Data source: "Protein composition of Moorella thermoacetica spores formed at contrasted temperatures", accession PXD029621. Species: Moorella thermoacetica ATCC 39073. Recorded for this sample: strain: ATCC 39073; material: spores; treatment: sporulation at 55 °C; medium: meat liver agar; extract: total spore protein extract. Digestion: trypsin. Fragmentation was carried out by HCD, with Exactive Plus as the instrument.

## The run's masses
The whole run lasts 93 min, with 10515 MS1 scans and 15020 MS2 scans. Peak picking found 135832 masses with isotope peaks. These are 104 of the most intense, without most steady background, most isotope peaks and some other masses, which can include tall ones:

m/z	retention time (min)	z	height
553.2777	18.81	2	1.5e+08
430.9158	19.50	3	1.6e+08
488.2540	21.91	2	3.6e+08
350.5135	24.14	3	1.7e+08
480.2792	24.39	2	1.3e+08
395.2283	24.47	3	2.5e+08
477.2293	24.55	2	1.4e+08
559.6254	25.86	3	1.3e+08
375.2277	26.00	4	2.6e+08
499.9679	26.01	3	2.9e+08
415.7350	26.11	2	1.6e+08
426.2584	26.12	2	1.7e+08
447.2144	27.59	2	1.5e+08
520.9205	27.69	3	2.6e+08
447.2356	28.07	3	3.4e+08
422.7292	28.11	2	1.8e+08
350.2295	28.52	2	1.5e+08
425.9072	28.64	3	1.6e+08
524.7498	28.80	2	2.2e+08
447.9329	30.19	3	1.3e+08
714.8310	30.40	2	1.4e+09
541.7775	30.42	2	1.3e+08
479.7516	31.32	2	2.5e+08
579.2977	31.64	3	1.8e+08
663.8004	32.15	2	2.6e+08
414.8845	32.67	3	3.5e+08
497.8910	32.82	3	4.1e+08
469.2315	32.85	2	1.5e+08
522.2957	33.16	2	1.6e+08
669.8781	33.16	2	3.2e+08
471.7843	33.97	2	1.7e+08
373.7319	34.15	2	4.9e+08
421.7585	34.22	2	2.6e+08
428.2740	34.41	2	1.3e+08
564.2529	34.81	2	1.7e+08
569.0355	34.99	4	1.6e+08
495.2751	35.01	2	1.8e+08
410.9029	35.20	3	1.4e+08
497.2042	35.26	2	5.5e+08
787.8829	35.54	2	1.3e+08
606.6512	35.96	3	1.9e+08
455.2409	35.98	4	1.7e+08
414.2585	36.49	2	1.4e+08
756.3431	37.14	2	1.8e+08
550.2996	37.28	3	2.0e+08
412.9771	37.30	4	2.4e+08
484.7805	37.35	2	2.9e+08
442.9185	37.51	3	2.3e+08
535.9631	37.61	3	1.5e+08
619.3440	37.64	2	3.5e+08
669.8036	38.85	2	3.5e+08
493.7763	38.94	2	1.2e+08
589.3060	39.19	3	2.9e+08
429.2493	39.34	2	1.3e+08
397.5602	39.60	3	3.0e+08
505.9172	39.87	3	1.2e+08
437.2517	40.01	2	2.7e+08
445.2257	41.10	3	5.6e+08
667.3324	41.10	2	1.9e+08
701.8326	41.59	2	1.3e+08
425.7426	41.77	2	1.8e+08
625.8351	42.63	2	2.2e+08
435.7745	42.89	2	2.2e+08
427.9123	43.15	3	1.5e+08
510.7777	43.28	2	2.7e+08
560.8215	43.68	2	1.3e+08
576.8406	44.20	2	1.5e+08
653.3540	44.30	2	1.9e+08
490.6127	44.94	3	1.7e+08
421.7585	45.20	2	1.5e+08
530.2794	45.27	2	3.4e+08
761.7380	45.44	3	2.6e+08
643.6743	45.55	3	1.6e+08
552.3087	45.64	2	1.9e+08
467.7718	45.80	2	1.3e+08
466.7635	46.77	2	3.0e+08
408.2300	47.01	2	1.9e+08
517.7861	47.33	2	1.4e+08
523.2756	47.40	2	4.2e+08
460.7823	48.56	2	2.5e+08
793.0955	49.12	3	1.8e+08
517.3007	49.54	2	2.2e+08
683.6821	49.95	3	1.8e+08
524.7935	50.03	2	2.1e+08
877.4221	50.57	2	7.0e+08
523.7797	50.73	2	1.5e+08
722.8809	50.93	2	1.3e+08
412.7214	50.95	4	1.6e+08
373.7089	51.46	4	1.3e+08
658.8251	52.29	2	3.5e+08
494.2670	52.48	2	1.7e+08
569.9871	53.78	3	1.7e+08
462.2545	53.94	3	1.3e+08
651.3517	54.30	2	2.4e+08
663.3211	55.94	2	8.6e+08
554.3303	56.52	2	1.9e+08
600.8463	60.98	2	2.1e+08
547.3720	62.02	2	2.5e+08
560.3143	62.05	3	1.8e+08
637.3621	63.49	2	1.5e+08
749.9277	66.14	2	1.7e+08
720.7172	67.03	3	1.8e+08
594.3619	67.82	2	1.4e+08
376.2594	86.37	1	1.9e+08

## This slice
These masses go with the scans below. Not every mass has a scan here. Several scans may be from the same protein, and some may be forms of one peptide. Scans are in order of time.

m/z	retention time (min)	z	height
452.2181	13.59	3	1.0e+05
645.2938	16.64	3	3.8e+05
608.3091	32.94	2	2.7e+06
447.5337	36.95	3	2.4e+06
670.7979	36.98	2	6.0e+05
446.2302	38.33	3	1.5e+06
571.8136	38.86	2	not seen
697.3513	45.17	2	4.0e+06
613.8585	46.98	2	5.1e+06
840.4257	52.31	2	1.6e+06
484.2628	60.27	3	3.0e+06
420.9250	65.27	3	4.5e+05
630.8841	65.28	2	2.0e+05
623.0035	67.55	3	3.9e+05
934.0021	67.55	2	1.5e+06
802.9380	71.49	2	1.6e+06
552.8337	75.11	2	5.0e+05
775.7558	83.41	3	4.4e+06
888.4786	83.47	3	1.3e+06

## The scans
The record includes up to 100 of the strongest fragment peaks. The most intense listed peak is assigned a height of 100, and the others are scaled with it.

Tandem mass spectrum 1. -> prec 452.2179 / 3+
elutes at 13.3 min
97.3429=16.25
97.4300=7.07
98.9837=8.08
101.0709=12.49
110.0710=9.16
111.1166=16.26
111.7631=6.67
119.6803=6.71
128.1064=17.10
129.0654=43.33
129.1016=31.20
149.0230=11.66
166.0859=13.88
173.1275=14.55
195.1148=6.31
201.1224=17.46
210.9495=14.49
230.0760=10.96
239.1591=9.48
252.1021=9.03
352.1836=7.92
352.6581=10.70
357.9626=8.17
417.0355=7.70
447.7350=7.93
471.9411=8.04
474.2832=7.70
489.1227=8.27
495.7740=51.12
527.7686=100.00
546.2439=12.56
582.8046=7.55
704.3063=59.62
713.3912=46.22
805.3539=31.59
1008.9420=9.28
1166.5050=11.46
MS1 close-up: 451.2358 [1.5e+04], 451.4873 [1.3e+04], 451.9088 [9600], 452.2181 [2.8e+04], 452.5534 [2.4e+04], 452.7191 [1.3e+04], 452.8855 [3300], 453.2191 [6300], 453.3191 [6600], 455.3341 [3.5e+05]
Assignment: AGGDPPM(+15.99)PERPSK
Chance of being right: 90%
Annotation: a2 at 101.0709, b2 at 129.0654, y1-H2O at 129.1016, int. GGD at 230.0760, y9-CH4SO(2+) at 495.7740, y9(2+) at 527.7686, y6 at 713.3912

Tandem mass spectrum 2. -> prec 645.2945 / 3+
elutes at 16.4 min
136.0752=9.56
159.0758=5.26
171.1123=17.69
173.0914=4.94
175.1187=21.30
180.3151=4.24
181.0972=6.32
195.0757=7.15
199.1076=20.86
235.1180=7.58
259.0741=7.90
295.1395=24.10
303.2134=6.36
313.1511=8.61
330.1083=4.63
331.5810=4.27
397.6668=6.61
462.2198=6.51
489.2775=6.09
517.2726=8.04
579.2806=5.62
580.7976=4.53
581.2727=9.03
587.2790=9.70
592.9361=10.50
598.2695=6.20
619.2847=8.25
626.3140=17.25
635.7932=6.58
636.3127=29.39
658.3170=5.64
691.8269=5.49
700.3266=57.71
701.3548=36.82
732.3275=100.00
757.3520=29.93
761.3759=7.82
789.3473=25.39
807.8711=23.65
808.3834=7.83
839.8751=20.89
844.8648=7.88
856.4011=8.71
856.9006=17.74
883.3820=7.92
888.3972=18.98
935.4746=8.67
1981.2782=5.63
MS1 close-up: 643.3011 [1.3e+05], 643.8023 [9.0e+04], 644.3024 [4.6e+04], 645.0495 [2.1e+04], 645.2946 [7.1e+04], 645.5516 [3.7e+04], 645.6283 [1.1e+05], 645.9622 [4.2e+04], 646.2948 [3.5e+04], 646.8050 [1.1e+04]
Assignment: GTPTNPEGQEARDAM(+15.99)STR
Chance of being right: 90%
Annotation: b2 at 159.0758, y1 at 175.1187, int. PTN-H2O at 295.1395, int. PTN at 313.1511, y8(2+) at 462.2198, y5-CH4SO at 517.2726, y5 at 581.2727, y11-CH4SO(2+) at 587.2790, y11(2+) at 619.2847, y13-CH4SO(2+) at 700.3266, y13(2+) at 732.3275, y14-CH4SO(2+) at 757.3520, y14(2+) at 789.3473, y15-CH4SO(2+) at 807.8711, y15(2+) at 839.8751, y16-CH4SO(2+) at 856.4011, y16-CH4SO(2+) 13C at 856.9006, y16(2+) at 888.3972

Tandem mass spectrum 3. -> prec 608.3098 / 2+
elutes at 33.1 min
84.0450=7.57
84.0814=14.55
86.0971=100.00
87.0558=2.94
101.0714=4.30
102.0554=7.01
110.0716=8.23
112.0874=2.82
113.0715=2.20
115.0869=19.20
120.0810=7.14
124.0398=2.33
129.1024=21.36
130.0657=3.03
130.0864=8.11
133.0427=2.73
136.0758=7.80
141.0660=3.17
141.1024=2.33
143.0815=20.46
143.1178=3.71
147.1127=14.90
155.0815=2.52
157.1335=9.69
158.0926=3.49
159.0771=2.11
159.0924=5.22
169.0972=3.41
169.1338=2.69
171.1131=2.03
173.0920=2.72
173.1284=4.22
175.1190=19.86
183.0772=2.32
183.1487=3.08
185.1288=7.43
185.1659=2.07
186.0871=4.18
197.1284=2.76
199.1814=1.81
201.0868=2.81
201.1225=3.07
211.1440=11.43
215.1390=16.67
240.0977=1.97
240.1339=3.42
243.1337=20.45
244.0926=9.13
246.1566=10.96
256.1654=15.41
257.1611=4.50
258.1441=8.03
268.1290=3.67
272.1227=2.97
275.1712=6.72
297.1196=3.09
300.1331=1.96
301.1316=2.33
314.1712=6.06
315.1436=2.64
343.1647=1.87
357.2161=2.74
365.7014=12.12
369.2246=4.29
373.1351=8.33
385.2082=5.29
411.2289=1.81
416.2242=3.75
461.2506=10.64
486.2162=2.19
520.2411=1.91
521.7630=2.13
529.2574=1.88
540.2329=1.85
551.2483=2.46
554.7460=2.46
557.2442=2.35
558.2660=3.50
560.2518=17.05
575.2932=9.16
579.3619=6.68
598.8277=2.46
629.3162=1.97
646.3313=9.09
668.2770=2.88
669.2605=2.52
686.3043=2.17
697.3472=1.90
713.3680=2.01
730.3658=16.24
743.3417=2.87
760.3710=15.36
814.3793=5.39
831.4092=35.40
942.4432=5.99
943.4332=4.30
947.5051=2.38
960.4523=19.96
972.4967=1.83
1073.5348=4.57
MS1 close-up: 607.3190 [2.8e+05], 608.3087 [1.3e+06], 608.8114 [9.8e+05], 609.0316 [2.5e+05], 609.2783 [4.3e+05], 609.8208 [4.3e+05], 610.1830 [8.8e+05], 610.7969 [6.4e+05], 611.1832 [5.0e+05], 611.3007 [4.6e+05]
Assignment: AALEANANWQK
Chance of being right: 99%
Annotation: imm E-H2O at 84.0450, imm K-NH3 at 84.0814, imm L/I at 86.0971, imm N at 87.0558, imm Q at 101.0714, imm E at 102.0554, a2 at 115.0869, y1-H2O at 129.1024, y1-NH3 at 130.0864, b2 at 143.0815, y1 at 147.1127, int. AL-CO at 157.1335, int. AN-CO at 158.0926, imm W at 159.0924, int. EA-CO at 173.0920, int. EA-H2O at 183.0772, int. AL at 185.1288, int. AN at 186.0871, int. EA at 201.0868, int. LE-CO at 215.1390, int. LE at 243.1337, b3 at 256.1654, y2-H2O at 257.1611, y2-NH3 at 258.1441, y2 at 275.1712, int. NW at 301.1316, int. ALE at 314.1712, int. WQ at 315.1436, a4 at 357.2161, b4 at 385.2082, y3 at 461.2506, y4-NH3 at 558.2660, y4 at 575.2932, y5 at 646.3313, y6-NH3 at 743.3417, y6 at 760.3710, y7-NH3 at 814.3793, y7 at 831.4092, y8-H2O at 942.4432, y8-NH3 at 943.4332, y8 at 960.4523, y9 at 1073.5348

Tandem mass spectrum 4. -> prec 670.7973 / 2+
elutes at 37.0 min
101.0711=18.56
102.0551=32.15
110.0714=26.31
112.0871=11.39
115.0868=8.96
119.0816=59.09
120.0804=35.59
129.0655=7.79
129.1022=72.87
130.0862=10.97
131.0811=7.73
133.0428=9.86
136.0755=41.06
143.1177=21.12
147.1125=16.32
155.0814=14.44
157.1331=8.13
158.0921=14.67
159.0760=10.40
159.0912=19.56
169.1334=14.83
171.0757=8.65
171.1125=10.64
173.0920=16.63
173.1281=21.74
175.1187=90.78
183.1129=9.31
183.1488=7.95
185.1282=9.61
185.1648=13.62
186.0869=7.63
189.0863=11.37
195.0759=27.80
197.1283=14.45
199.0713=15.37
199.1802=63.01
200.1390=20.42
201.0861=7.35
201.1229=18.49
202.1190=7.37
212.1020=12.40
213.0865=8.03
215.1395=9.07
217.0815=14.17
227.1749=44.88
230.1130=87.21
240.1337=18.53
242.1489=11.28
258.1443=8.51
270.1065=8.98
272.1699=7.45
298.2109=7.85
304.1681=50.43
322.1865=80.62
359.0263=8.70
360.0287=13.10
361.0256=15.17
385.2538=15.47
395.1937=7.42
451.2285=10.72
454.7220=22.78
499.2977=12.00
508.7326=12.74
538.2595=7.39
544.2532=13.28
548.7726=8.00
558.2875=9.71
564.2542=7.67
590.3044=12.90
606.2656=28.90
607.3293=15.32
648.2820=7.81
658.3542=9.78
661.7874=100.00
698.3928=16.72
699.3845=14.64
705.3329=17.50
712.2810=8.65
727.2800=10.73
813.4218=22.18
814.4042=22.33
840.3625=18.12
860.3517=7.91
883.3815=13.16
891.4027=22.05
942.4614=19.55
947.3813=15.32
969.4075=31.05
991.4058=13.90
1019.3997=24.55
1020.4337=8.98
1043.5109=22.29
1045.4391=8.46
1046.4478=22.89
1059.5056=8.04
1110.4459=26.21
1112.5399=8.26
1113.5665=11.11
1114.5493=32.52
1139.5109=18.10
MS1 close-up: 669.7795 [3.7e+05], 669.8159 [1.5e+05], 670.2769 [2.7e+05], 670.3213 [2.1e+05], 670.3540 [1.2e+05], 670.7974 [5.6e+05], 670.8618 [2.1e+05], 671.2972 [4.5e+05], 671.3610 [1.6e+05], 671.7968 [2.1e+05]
Assignment: ESSEWDREFR
Chance of being right: 99%
Annotation: a1 at 102.0551, imm R-NH3 at 112.0871, imm F at 120.0804, y1-NH3 at 158.0921, imm W at 159.0912, y1 at 175.1187, a2 at 189.0863, b2-H2O at 199.0713, b2 at 217.0815, y2 at 322.1865, y3 at 451.2285, y6(2+) at 454.7220, y4-NH3 at 590.3044, y4 at 607.3293, p-H2O(2+) at 661.7874, y5-NH3 at 705.3329, y6-NH3 at 891.4027, a8 at 991.4058, b8 at 1019.3997

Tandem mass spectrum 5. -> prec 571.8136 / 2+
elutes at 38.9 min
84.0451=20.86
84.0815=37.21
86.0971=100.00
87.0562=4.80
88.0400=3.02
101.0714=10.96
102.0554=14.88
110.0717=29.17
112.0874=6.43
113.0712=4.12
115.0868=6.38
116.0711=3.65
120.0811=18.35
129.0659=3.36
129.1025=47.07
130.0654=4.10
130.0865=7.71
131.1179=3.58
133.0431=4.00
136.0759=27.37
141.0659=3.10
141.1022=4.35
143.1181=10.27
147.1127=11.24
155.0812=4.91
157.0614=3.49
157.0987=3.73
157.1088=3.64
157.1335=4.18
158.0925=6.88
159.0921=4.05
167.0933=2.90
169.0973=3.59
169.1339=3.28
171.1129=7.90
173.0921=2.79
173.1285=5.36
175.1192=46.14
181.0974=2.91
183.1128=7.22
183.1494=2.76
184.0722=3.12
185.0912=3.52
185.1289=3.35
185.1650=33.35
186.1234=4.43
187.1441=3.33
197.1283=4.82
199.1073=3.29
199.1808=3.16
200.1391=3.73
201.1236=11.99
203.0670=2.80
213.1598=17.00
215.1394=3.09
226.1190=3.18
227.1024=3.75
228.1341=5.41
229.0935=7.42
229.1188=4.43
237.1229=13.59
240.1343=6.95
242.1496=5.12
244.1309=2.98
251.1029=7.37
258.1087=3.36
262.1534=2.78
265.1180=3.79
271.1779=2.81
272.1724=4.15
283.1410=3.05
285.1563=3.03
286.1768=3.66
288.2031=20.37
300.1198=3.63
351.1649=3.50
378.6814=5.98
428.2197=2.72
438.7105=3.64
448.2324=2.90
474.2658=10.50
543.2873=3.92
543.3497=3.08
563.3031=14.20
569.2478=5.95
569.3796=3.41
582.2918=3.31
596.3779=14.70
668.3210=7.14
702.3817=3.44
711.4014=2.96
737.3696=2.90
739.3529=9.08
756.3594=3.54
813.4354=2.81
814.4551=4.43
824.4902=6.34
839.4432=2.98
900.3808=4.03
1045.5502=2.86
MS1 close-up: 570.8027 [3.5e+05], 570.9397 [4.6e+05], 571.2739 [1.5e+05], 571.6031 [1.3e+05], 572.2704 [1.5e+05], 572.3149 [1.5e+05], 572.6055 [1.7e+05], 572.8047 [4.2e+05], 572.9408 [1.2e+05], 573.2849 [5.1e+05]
Assignment: RFWEHVLR
Chance of being right: 95%
Annotation: imm E-H2O at 84.0451, imm L/I at 86.0971, imm E at 102.0554, imm H at 110.0717, imm R-NH3 at 112.0874, imm F at 120.0811, y1-H2O at 157.1088, y1-NH3 at 158.0925, imm W at 159.0921, y1 at 175.1192, y2-NH3 at 271.1779, y2 at 288.2031, b5(2+) at 378.6814, b6(2+) at 428.2197, p-NH3(2+) at 563.3031, b5 at 756.3594, y6 at 839.4432

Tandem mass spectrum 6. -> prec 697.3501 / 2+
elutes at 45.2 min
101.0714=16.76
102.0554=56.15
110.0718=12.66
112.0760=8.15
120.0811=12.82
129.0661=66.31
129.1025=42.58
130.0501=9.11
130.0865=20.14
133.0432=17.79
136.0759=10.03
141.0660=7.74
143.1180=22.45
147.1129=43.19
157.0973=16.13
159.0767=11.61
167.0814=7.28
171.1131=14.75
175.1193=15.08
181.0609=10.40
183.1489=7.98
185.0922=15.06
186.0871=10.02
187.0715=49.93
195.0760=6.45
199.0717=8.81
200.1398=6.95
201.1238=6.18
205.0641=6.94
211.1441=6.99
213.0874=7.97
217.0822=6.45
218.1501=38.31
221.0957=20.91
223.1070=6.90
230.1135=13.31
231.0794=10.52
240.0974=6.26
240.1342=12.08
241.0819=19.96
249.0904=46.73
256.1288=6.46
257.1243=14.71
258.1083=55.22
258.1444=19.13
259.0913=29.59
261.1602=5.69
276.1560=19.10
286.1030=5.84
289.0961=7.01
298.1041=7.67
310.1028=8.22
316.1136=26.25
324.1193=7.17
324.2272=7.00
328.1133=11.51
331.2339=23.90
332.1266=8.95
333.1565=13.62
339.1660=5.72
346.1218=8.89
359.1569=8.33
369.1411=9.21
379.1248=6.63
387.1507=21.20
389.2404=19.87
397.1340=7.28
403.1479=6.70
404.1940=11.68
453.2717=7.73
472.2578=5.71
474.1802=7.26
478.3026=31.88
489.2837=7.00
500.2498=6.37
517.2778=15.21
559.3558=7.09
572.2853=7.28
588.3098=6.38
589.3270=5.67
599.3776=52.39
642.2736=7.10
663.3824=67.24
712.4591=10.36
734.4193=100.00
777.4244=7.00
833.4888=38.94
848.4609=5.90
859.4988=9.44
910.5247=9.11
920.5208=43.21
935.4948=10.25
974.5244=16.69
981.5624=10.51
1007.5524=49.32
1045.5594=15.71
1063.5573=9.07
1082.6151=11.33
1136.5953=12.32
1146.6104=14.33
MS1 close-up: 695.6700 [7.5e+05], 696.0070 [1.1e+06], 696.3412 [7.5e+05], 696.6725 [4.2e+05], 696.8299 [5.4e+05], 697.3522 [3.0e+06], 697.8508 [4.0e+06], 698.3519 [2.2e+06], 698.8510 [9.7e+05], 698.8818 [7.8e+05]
Assignment: AGEESSVAGQFLAK
Chance of being right: 99%
Annotation: a2 at 101.0714, imm E at 102.0554, imm F at 120.0811, b2 at 129.0661, y1-H2O at 129.1025, y1-NH3 at 130.0865, int. VA-CO at 143.1180, y1 at 147.1129, int. GE-CO at 159.0767, int. VA at 171.1131, int. GQ at 186.0871, int. GE at 187.0715, int. ES-H2O at 199.0717, y2-H2O at 200.1398, y2-NH3 at 201.1238, int. ES at 217.0822, y2 at 218.1501, a3 at 230.1135, b3-H2O at 240.0974, int. SVA-H2O at 240.1342, int. EE-H2O at 241.0819, int. AGQ at 257.1243, b3 at 258.1083, int. SVA at 258.1444, int. EE at 259.0913, int. FL at 261.1602, int. GEE-H2O at 298.1041, int. GEE at 316.1136, int. EES-H2O at 328.1133, y3 at 331.2339, int. GQF at 333.1565, int. EES at 346.1218, a4 at 359.1569, b4-H2O at 369.1411, b4 at 387.1507, int. GEES at 403.1479, int. AGQF at 404.1940, b5 at 474.1802, y4 at 478.3026, b7-H2O at 642.2736, y6 at 663.3824, y7 at 734.4193, y8 at 833.4888, y9 at 920.5208, y10 at 1007.5524, y11 at 1136.5953

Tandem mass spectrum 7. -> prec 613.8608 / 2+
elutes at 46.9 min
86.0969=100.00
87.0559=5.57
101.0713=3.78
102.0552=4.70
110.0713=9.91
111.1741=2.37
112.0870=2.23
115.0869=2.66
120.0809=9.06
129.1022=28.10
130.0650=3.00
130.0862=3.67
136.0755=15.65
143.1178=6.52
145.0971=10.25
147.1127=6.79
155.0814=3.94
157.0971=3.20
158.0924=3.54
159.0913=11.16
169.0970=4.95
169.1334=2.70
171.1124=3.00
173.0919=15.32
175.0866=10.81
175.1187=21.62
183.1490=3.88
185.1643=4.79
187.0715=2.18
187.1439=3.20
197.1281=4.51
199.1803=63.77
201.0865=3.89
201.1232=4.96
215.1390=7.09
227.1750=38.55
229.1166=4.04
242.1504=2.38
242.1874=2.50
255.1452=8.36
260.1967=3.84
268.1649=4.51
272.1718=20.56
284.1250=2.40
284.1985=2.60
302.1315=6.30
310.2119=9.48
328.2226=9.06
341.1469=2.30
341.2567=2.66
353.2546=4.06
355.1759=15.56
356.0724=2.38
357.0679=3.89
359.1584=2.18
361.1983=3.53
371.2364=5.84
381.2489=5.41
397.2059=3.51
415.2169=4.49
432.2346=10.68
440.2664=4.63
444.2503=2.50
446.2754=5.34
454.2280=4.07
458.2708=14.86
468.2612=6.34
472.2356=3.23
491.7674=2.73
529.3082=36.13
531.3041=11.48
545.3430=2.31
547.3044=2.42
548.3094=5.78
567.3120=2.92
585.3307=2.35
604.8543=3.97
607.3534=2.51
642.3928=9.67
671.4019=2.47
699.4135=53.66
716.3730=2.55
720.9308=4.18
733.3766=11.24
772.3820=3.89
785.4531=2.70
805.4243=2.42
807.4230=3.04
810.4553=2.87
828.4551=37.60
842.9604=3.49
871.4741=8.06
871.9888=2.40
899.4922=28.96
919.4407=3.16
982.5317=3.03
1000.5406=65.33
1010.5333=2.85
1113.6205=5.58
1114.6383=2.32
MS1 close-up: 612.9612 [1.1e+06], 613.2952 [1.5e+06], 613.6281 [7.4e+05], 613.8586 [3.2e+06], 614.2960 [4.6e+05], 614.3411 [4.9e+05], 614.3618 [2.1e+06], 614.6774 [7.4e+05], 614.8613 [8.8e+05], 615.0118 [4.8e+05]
Assignment: ILTAEGIASVPR
Chance of being right: 99%
Annotation: imm L/I at 86.0969, imm E at 102.0552, imm R-NH3 at 112.0870, int. GI-CO at 143.1178, int. TA-CO at 145.0971, int. TA-H2O at 155.0814, y1-NH3 at 158.0924, int. VP-CO at 169.1334, int. GI at 171.1124, int. TA at 173.0919, y1 at 175.1187, int. EG at 187.0715, int. LT-CO at 187.1439, int. VP at 197.1281, a2 at 199.1803, int. AE at 201.0865, int. LT at 215.1390, b2 at 227.1750, int. GIA at 242.1504, y2-NH3 at 255.1452, y2 at 272.1718, int. TAE-H2O at 284.1250, int. TAE at 302.1315, b3-H2O at 310.2119, b3 at 328.2226, int. TAEG at 359.1584, y3 at 371.2364, b4-H2O at 381.2489, int. LTAE at 415.2169, y4 at 458.2708, y10-H2O(2+) at 491.7674, y5 at 529.3082, y11-H2O(2+) at 548.3094, b6-H2O at 567.3120, p-H2O(2+) at 604.8543, y6 at 642.3928, y7 at 699.4135, y8 at 828.4551, y9 at 899.4922, y10-H2O at 982.5317, y10 at 1000.5406, y11 at 1113.6205

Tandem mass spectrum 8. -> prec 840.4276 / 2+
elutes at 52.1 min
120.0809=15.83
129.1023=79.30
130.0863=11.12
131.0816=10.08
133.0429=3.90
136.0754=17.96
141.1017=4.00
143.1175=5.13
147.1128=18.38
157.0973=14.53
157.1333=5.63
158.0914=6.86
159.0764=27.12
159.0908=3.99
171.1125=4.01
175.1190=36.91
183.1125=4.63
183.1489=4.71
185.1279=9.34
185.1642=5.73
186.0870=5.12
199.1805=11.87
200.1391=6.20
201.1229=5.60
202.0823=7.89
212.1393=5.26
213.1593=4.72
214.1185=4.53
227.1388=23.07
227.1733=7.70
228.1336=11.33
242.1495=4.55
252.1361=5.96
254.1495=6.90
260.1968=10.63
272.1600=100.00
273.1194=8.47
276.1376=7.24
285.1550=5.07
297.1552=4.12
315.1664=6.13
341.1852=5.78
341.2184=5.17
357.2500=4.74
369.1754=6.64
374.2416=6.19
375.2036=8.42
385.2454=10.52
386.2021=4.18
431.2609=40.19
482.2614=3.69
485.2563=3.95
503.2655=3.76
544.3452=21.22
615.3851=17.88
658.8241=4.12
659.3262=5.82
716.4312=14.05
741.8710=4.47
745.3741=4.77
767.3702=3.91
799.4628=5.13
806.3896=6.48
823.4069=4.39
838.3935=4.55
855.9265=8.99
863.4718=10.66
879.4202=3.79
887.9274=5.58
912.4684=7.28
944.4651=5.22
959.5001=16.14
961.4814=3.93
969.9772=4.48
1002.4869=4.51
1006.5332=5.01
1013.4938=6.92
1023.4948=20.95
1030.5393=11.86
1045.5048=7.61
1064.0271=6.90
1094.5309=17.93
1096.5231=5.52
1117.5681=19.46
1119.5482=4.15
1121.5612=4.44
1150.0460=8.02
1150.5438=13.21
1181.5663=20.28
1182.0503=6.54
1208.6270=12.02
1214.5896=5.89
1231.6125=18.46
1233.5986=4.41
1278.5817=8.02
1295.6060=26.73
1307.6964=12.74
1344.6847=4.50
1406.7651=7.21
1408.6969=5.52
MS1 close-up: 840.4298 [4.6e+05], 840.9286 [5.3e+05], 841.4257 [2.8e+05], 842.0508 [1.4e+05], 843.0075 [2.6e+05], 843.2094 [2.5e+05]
Assignment: SALLNSAC(+57.02)M(+15.99)TALGNIK
Chance of being right: 99%
Annotation: y1-H2O at 129.1023, y1-NH3 at 130.0863, a2 at 131.0816, imm C(cam) at 133.0429, y1 at 147.1128, b2 at 159.0764, int. ALG at 242.1495, b3-H2O at 254.1495, y2 at 260.1968, b3 at 272.1600, int. NSA at 273.1194, int. LGN at 285.1550, int. LNS-H2O at 297.1552, int. LNS at 315.1664, int. LLN at 341.2184, a4 at 357.2500, y3 at 374.2416, b4 at 385.2454, int. LNSA at 386.2021, y4 at 431.2609, b5-NH3 at 482.2614, y5 at 544.3452, y6 at 615.3851, y7 at 716.4312, y8-CH4SO at 799.4628, y8 at 863.4718, y9-CH4SO at 959.5001, y9 at 1023.4948, y10-CH4SO at 1030.5393, y10 at 1094.5309, y11-CH4SO at 1117.5681, y11 at 1181.5663, y12-CH4SO at 1231.6125, y12-NH3 at 1278.5817, y12 at 1295.6060, y13 at 1408.6969

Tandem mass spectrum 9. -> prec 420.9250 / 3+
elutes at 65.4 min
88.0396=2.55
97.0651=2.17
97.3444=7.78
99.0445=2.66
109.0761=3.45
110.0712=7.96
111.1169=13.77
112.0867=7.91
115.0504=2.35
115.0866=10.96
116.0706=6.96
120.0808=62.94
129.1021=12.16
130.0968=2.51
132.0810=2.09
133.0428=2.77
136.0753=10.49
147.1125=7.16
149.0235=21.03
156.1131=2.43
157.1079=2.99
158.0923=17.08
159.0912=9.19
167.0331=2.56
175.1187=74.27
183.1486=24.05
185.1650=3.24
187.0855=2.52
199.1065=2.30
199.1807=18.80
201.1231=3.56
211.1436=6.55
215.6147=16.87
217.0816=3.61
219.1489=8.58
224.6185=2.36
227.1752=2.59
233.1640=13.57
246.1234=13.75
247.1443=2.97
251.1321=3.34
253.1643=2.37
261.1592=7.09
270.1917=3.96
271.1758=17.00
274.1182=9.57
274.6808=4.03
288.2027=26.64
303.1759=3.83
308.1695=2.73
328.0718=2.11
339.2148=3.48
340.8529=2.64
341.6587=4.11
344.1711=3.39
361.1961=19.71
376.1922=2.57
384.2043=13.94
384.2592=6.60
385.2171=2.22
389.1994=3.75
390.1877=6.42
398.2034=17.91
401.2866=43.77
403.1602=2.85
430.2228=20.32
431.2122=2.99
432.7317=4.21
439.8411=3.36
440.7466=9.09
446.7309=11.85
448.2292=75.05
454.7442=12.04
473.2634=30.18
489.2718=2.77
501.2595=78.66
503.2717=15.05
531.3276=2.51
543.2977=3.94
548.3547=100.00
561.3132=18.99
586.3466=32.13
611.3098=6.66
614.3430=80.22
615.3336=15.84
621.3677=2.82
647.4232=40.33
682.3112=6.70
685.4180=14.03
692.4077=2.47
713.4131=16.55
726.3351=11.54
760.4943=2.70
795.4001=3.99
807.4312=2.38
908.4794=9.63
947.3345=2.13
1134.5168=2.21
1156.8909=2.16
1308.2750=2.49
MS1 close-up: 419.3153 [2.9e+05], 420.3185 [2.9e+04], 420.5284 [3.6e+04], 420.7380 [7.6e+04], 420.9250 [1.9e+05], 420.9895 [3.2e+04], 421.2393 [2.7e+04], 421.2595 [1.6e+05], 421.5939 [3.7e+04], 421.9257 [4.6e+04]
Assignment: RIC(+57.02)ALVFLIR
Chance of being right: 99%
Annotation: imm R-NH3 at 112.0867, imm F at 120.0808, imm C(cam) at 133.0428, y1-H2O at 157.1079, y1-NH3 at 158.0923, y1 at 175.1187, int. LI-CO at 199.1807, b3(2+) at 215.6147, int. VF-CO at 219.1489, int. LI at 227.1752, int. FL-CO at 233.1640, int. VF at 247.1443, b4(2+) at 251.1321, b2-NH3 at 253.1643, int. FL at 261.1592, b2 at 270.1917, y2-NH3 at 271.1758, y4(2+) at 274.6808, y2 at 288.2027, y3-NH3 at 384.2592, y3 at 401.2866, b3 at 430.2228, a4 at 473.2634, b4 at 501.2595, y4-NH3 at 531.3276, y4 at 548.3547, a5 at 586.3466, b5 at 614.3430, y5 at 647.4232, a6 at 685.4180, b6 at 713.4131

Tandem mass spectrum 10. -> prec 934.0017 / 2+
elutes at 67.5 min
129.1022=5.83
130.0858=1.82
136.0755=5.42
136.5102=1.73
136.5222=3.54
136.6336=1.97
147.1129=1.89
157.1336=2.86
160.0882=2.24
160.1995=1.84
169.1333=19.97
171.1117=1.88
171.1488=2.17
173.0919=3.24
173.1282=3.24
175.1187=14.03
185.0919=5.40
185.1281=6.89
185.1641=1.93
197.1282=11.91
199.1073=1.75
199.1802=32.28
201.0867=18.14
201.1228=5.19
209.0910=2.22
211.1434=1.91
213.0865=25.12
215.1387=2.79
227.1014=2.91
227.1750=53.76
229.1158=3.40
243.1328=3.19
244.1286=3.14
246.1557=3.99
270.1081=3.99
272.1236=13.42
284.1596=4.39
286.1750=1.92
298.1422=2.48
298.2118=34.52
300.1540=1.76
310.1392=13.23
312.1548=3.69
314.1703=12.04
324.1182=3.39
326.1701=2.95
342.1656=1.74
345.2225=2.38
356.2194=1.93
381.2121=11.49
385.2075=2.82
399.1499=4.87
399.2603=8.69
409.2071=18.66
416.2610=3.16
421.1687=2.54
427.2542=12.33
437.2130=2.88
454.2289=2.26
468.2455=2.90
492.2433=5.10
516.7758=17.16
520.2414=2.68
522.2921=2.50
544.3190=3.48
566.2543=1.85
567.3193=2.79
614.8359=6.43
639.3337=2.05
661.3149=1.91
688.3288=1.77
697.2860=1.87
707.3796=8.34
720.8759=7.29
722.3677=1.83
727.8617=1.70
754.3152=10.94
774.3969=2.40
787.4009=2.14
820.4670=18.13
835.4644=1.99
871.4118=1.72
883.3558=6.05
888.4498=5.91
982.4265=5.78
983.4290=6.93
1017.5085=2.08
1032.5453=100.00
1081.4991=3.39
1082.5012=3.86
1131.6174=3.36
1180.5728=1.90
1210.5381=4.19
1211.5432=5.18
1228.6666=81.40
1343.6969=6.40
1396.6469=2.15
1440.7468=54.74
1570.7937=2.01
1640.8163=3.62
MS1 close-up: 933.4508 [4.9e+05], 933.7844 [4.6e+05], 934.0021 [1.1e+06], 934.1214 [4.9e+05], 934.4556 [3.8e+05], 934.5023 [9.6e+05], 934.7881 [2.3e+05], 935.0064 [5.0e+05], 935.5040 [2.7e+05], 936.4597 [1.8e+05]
Assignment: LLAEPDPVPDIYQAVAR
Chance of being right: 99%
Annotation: imm Y at 136.0755, int. LA-CO at 157.1336, int. PV-CO at 169.1333, int. AV at 171.1117, int. AE-CO at 173.0919, y1 at 175.1187, int. PD-CO at 185.0919, int. LA at 185.1281, int. PV at 197.1282, int. EP-CO at 199.1073, a2 at 199.1802, int. AE at 201.0867, int. DI-CO at 201.1228, int. EP-H2O at 209.0910, int. PD at 213.0865, int. EP at 227.1014, b2 at 227.1750, int. DI at 229.1158, y2 at 246.1557, b3 at 298.2118, int. PDP at 310.1392, int. DPV at 312.1548, int. LAE at 314.1703, int. PDI at 326.1701, y3 at 345.2225, a4 at 399.2603, int. PDPV at 409.2071, y4 at 416.2610, b4 at 427.2542, y8(2+) at 468.2455, y9(2+) at 516.7758, int. DIYQ at 520.2414, int. PVPDI at 522.2921, y5 at 544.3190, y11(2+) at 614.8359, b6 at 639.3337, int. PDIYQA at 688.3288, y6 at 707.3796, y13(2+) at 720.8759, y7 at 820.4670, y9 at 1032.5453, y10 at 1131.6174, y11 at 1228.6666, y12 at 1343.6969, y13 at 1440.7468, y15 at 1640.8163

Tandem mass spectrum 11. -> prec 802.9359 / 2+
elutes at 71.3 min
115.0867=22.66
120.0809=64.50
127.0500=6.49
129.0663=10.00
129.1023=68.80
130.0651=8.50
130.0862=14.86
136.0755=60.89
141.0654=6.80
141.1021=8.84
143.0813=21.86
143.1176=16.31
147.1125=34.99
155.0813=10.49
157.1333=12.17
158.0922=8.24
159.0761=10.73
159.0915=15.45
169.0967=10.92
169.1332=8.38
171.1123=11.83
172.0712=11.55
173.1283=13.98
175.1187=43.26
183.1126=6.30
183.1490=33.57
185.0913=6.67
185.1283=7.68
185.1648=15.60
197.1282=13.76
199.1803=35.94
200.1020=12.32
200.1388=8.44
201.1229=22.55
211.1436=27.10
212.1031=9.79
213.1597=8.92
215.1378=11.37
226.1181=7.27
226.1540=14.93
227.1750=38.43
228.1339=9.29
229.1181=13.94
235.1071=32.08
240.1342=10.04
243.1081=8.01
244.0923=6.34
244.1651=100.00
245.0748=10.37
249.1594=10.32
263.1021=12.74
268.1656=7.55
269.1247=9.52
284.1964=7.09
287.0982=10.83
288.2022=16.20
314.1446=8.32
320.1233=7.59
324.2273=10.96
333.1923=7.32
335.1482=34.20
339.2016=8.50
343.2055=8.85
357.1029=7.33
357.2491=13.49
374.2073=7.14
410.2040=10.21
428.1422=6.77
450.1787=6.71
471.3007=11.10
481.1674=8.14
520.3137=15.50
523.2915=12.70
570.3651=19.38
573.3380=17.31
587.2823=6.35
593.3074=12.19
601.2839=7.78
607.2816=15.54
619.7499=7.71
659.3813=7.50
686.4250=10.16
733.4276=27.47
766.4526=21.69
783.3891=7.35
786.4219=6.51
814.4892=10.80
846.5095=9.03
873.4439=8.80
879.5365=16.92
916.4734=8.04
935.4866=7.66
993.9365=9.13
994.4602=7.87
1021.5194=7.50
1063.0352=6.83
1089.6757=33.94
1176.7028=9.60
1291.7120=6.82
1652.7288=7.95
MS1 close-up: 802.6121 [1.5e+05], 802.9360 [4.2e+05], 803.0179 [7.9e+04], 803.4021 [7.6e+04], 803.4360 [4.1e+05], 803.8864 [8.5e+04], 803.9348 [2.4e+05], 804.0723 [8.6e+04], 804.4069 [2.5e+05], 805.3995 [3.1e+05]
Assignment: AAGNDSPIIFVYIPK
Chance of being right: 99%
Annotation: a2 at 115.0867, imm F at 120.0809, y1-H2O at 129.1023, y1-NH3 at 130.0862, imm Y at 136.0755, b2 at 143.0813, y1 at 147.1125, b3 at 200.1020, y2-H2O at 226.1540, int. AGN at 243.1081, y2 at 244.1651, int. GND at 287.0982, b4 at 314.1446, int. PII at 324.2273, y3 at 357.2491, int. YIP at 374.2073, int. FVY at 410.2040, y4 at 520.3137, int. IFVY at 523.2915, int. PIIFV at 570.3651, int. PIIFVY at 733.4276, y6 at 766.4526, y7 at 879.5365, y9 at 1089.6757, y10 at 1176.7028, y11 at 1291.7120

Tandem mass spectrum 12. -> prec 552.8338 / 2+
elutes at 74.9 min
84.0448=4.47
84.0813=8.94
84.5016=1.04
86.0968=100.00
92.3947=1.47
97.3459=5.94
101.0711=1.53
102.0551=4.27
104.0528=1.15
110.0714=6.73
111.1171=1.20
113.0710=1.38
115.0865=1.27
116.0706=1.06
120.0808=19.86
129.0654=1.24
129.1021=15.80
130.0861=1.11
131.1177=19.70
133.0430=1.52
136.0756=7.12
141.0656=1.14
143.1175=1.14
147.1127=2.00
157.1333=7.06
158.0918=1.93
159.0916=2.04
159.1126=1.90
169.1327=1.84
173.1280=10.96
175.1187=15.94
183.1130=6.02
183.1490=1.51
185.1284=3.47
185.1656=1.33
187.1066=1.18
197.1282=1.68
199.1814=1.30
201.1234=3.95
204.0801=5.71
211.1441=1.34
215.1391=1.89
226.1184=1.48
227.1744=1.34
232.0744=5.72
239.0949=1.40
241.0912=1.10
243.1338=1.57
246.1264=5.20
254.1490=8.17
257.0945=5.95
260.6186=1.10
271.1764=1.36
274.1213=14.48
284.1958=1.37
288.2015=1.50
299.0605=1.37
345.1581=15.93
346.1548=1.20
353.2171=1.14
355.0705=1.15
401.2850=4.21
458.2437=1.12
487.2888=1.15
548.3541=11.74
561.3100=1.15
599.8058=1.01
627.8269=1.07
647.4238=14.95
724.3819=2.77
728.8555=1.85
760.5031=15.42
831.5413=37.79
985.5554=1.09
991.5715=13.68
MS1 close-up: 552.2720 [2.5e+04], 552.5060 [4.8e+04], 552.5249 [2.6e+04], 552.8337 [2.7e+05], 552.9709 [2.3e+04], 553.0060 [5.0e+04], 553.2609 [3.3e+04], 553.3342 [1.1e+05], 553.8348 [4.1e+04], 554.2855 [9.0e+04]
Relative to scan 9, this peptide measures about 156.10 Da lighter. Recurring here: scan 9's y1, y2, y3, y4 and y5. Shifted by that mass: that scan's b3 to 274.1213 (b2 here), b4 to 345.1581 (b3 here), b5 to 458.2437 (b4 here).
Assignment: IC(+57.02)ALVFLIR
Chance of being right: 99%
Annotation: imm L/I at 86.0968, imm F at 120.0808, imm C(cam) at 133.0430, int. AL-CO at 157.1333, y1-NH3 at 158.0918, y1 at 175.1187, int. AL at 185.1284, int. LI-CO at 199.1814, int. C(+57.02)A-CO at 204.0801, int. LI at 227.1744, int. C(+57.02)A at 232.0744, a2 at 246.1264, y2-NH3 at 271.1764, b2 at 274.1213, int. ALV at 284.1958, y2 at 288.2015, b3 at 345.1581, y3 at 401.2850, b4 at 458.2437, y4 at 548.3541, y5 at 647.4238, y6 at 760.5031, y7 at 831.5413, y8 at 991.5715

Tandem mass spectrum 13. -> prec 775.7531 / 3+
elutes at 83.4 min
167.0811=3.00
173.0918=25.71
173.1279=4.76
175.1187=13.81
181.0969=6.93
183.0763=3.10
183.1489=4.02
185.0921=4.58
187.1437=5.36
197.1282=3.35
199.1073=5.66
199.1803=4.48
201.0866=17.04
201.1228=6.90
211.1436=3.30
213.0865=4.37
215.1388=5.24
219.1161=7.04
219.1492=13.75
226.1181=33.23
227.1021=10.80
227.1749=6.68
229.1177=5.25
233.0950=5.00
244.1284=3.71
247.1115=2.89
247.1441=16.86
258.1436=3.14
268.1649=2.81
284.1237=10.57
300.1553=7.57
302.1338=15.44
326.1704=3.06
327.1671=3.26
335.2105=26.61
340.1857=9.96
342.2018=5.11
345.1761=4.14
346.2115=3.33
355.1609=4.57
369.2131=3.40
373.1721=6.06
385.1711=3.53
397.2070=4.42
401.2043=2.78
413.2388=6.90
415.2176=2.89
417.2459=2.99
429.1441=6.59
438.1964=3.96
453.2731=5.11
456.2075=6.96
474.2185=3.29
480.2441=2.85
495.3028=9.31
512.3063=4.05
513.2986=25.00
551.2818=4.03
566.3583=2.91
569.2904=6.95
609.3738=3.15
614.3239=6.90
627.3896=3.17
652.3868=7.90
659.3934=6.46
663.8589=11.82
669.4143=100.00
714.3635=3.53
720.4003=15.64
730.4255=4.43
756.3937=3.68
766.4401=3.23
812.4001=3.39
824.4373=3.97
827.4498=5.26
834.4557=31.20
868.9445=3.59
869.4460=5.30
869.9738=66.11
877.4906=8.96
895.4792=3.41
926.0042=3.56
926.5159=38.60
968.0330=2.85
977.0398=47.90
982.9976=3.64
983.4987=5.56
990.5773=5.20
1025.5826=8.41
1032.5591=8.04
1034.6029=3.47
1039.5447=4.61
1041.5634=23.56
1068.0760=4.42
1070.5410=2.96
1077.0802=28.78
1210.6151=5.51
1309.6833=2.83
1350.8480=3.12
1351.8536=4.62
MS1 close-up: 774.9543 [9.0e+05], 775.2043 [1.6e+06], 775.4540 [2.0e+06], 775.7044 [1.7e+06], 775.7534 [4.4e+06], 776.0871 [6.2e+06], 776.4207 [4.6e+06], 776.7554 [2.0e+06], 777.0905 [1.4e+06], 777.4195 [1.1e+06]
Assignment: ATAETLADLLVSDLAGDGPALRR
Chance of being right: 99%
Annotation: b2 at 173.0918, y1 at 175.1187, int. AE-H2O at 183.0763, int. TL-CO at 187.1437, int. TL-H2O at 197.1282, int. LL-CO at 199.1803, int. AE at 201.0866, int. DL-CO at 201.1228, int. TL at 215.1388, b3-H2O at 226.1181, int. LL at 227.1749, int. DL at 229.1177, b3 at 244.1284, int. TAE-H2O at 284.1237, int. LAD at 300.1553, int. TAE at 302.1338, y6(2+) at 335.2105, int. DLL at 342.2018, a4 at 345.1761, b4-H2O at 355.1609, b4 at 373.1721, int. TLAD at 401.2043, int. LADL at 413.2388, int. AETL at 415.2176, b5-H2O at 456.2075, b5 at 474.2185, y10(2+) at 513.2986, b6-H2O at 569.2904, y12(2+) at 614.3239, y6-NH3 at 652.3868, y13(2+) at 663.8589, y6 at 669.4143, y14(2+) at 720.4003, y8-NH3 at 824.4373, y16(2+) at 834.4557, y17(2+) at 869.9738, y9-NH3 at 895.4792, y18(2+) at 926.5159, y19-H2O(2+) at 968.0330, y19(2+) at 977.0398, y10 at 1025.5826, y20-H2O(2+) at 1032.5591, y20(2+) at 1041.5634, y21-H2O(2+) at 1068.0760, y21(2+) at 1077.0802, y12-NH3 at 1210.6151, y13-NH3 at 1309.6833

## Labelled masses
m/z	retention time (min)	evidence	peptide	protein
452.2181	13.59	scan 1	AGGDPPM(+15.99)PERPSK	BREX system P-loop protein BrxC (Q2RGB0)
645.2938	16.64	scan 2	GTPTNPEGQEARDAM(+15.99)STR	BREX system P-loop protein BrxC (Q2RGB0)
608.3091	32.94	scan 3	AALEANANWQK	BREX system P-loop protein BrxC (Q2RGB0)
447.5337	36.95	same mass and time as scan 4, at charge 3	ESSEWDREFR	BREX system P-loop protein BrxC (Q2RGB0)
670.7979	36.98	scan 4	ESSEWDREFR	BREX system P-loop protein BrxC (Q2RGB0)
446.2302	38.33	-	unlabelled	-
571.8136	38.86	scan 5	RFWEHVLR	BREX system P-loop protein BrxC (Q2RGB0)
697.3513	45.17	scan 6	AGEESSVAGQFLAK	BREX system P-loop protein BrxC (Q2RGB0)
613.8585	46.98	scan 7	ILTAEGIASVPR	BREX system P-loop protein BrxC (Q2RGB0)
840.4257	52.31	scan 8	SALLNSAC(+57.02)M(+15.99)TALGNIK	BREX system P-loop protein BrxC (Q2RGB0)
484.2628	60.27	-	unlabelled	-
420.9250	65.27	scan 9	RIC(+57.02)ALVFLIR	BREX system P-loop protein BrxC (Q2RGB0)
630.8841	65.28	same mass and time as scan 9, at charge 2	RIC(+57.02)ALVFLIR	BREX system P-loop protein BrxC (Q2RGB0)
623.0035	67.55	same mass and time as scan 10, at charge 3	LLAEPDPVPDIYQAVAR	BREX system P-loop protein BrxC (Q2RGB0)
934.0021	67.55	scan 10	LLAEPDPVPDIYQAVAR	BREX system P-loop protein BrxC (Q2RGB0)
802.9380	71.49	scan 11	AAGNDSPIIFVYIPK	BREX system P-loop protein BrxC (Q2RGB0)
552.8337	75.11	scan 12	IC(+57.02)ALVFLIR	BREX system P-loop protein BrxC (Q2RGB0)
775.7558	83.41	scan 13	ATAETLADLLVSDLAGDGPALRR	BREX system P-loop protein BrxC (Q2RGB0)
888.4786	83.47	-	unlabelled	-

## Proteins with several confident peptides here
- Scans 1, 2, 3, 4, 5, 6, 7, 8, 9, 10, 11, 12 and 13: 13 peptides of BREX system P-loop protein BrxC (Moth_2242, Q2RGB0). These scans cover residues 393-400, 476-485, 499-521, 549-558, 576-591, 640-654, 678-695, 883-896, 904-916, 994-1010, 1032-1042 and 1051-1062 of its 1148 residues.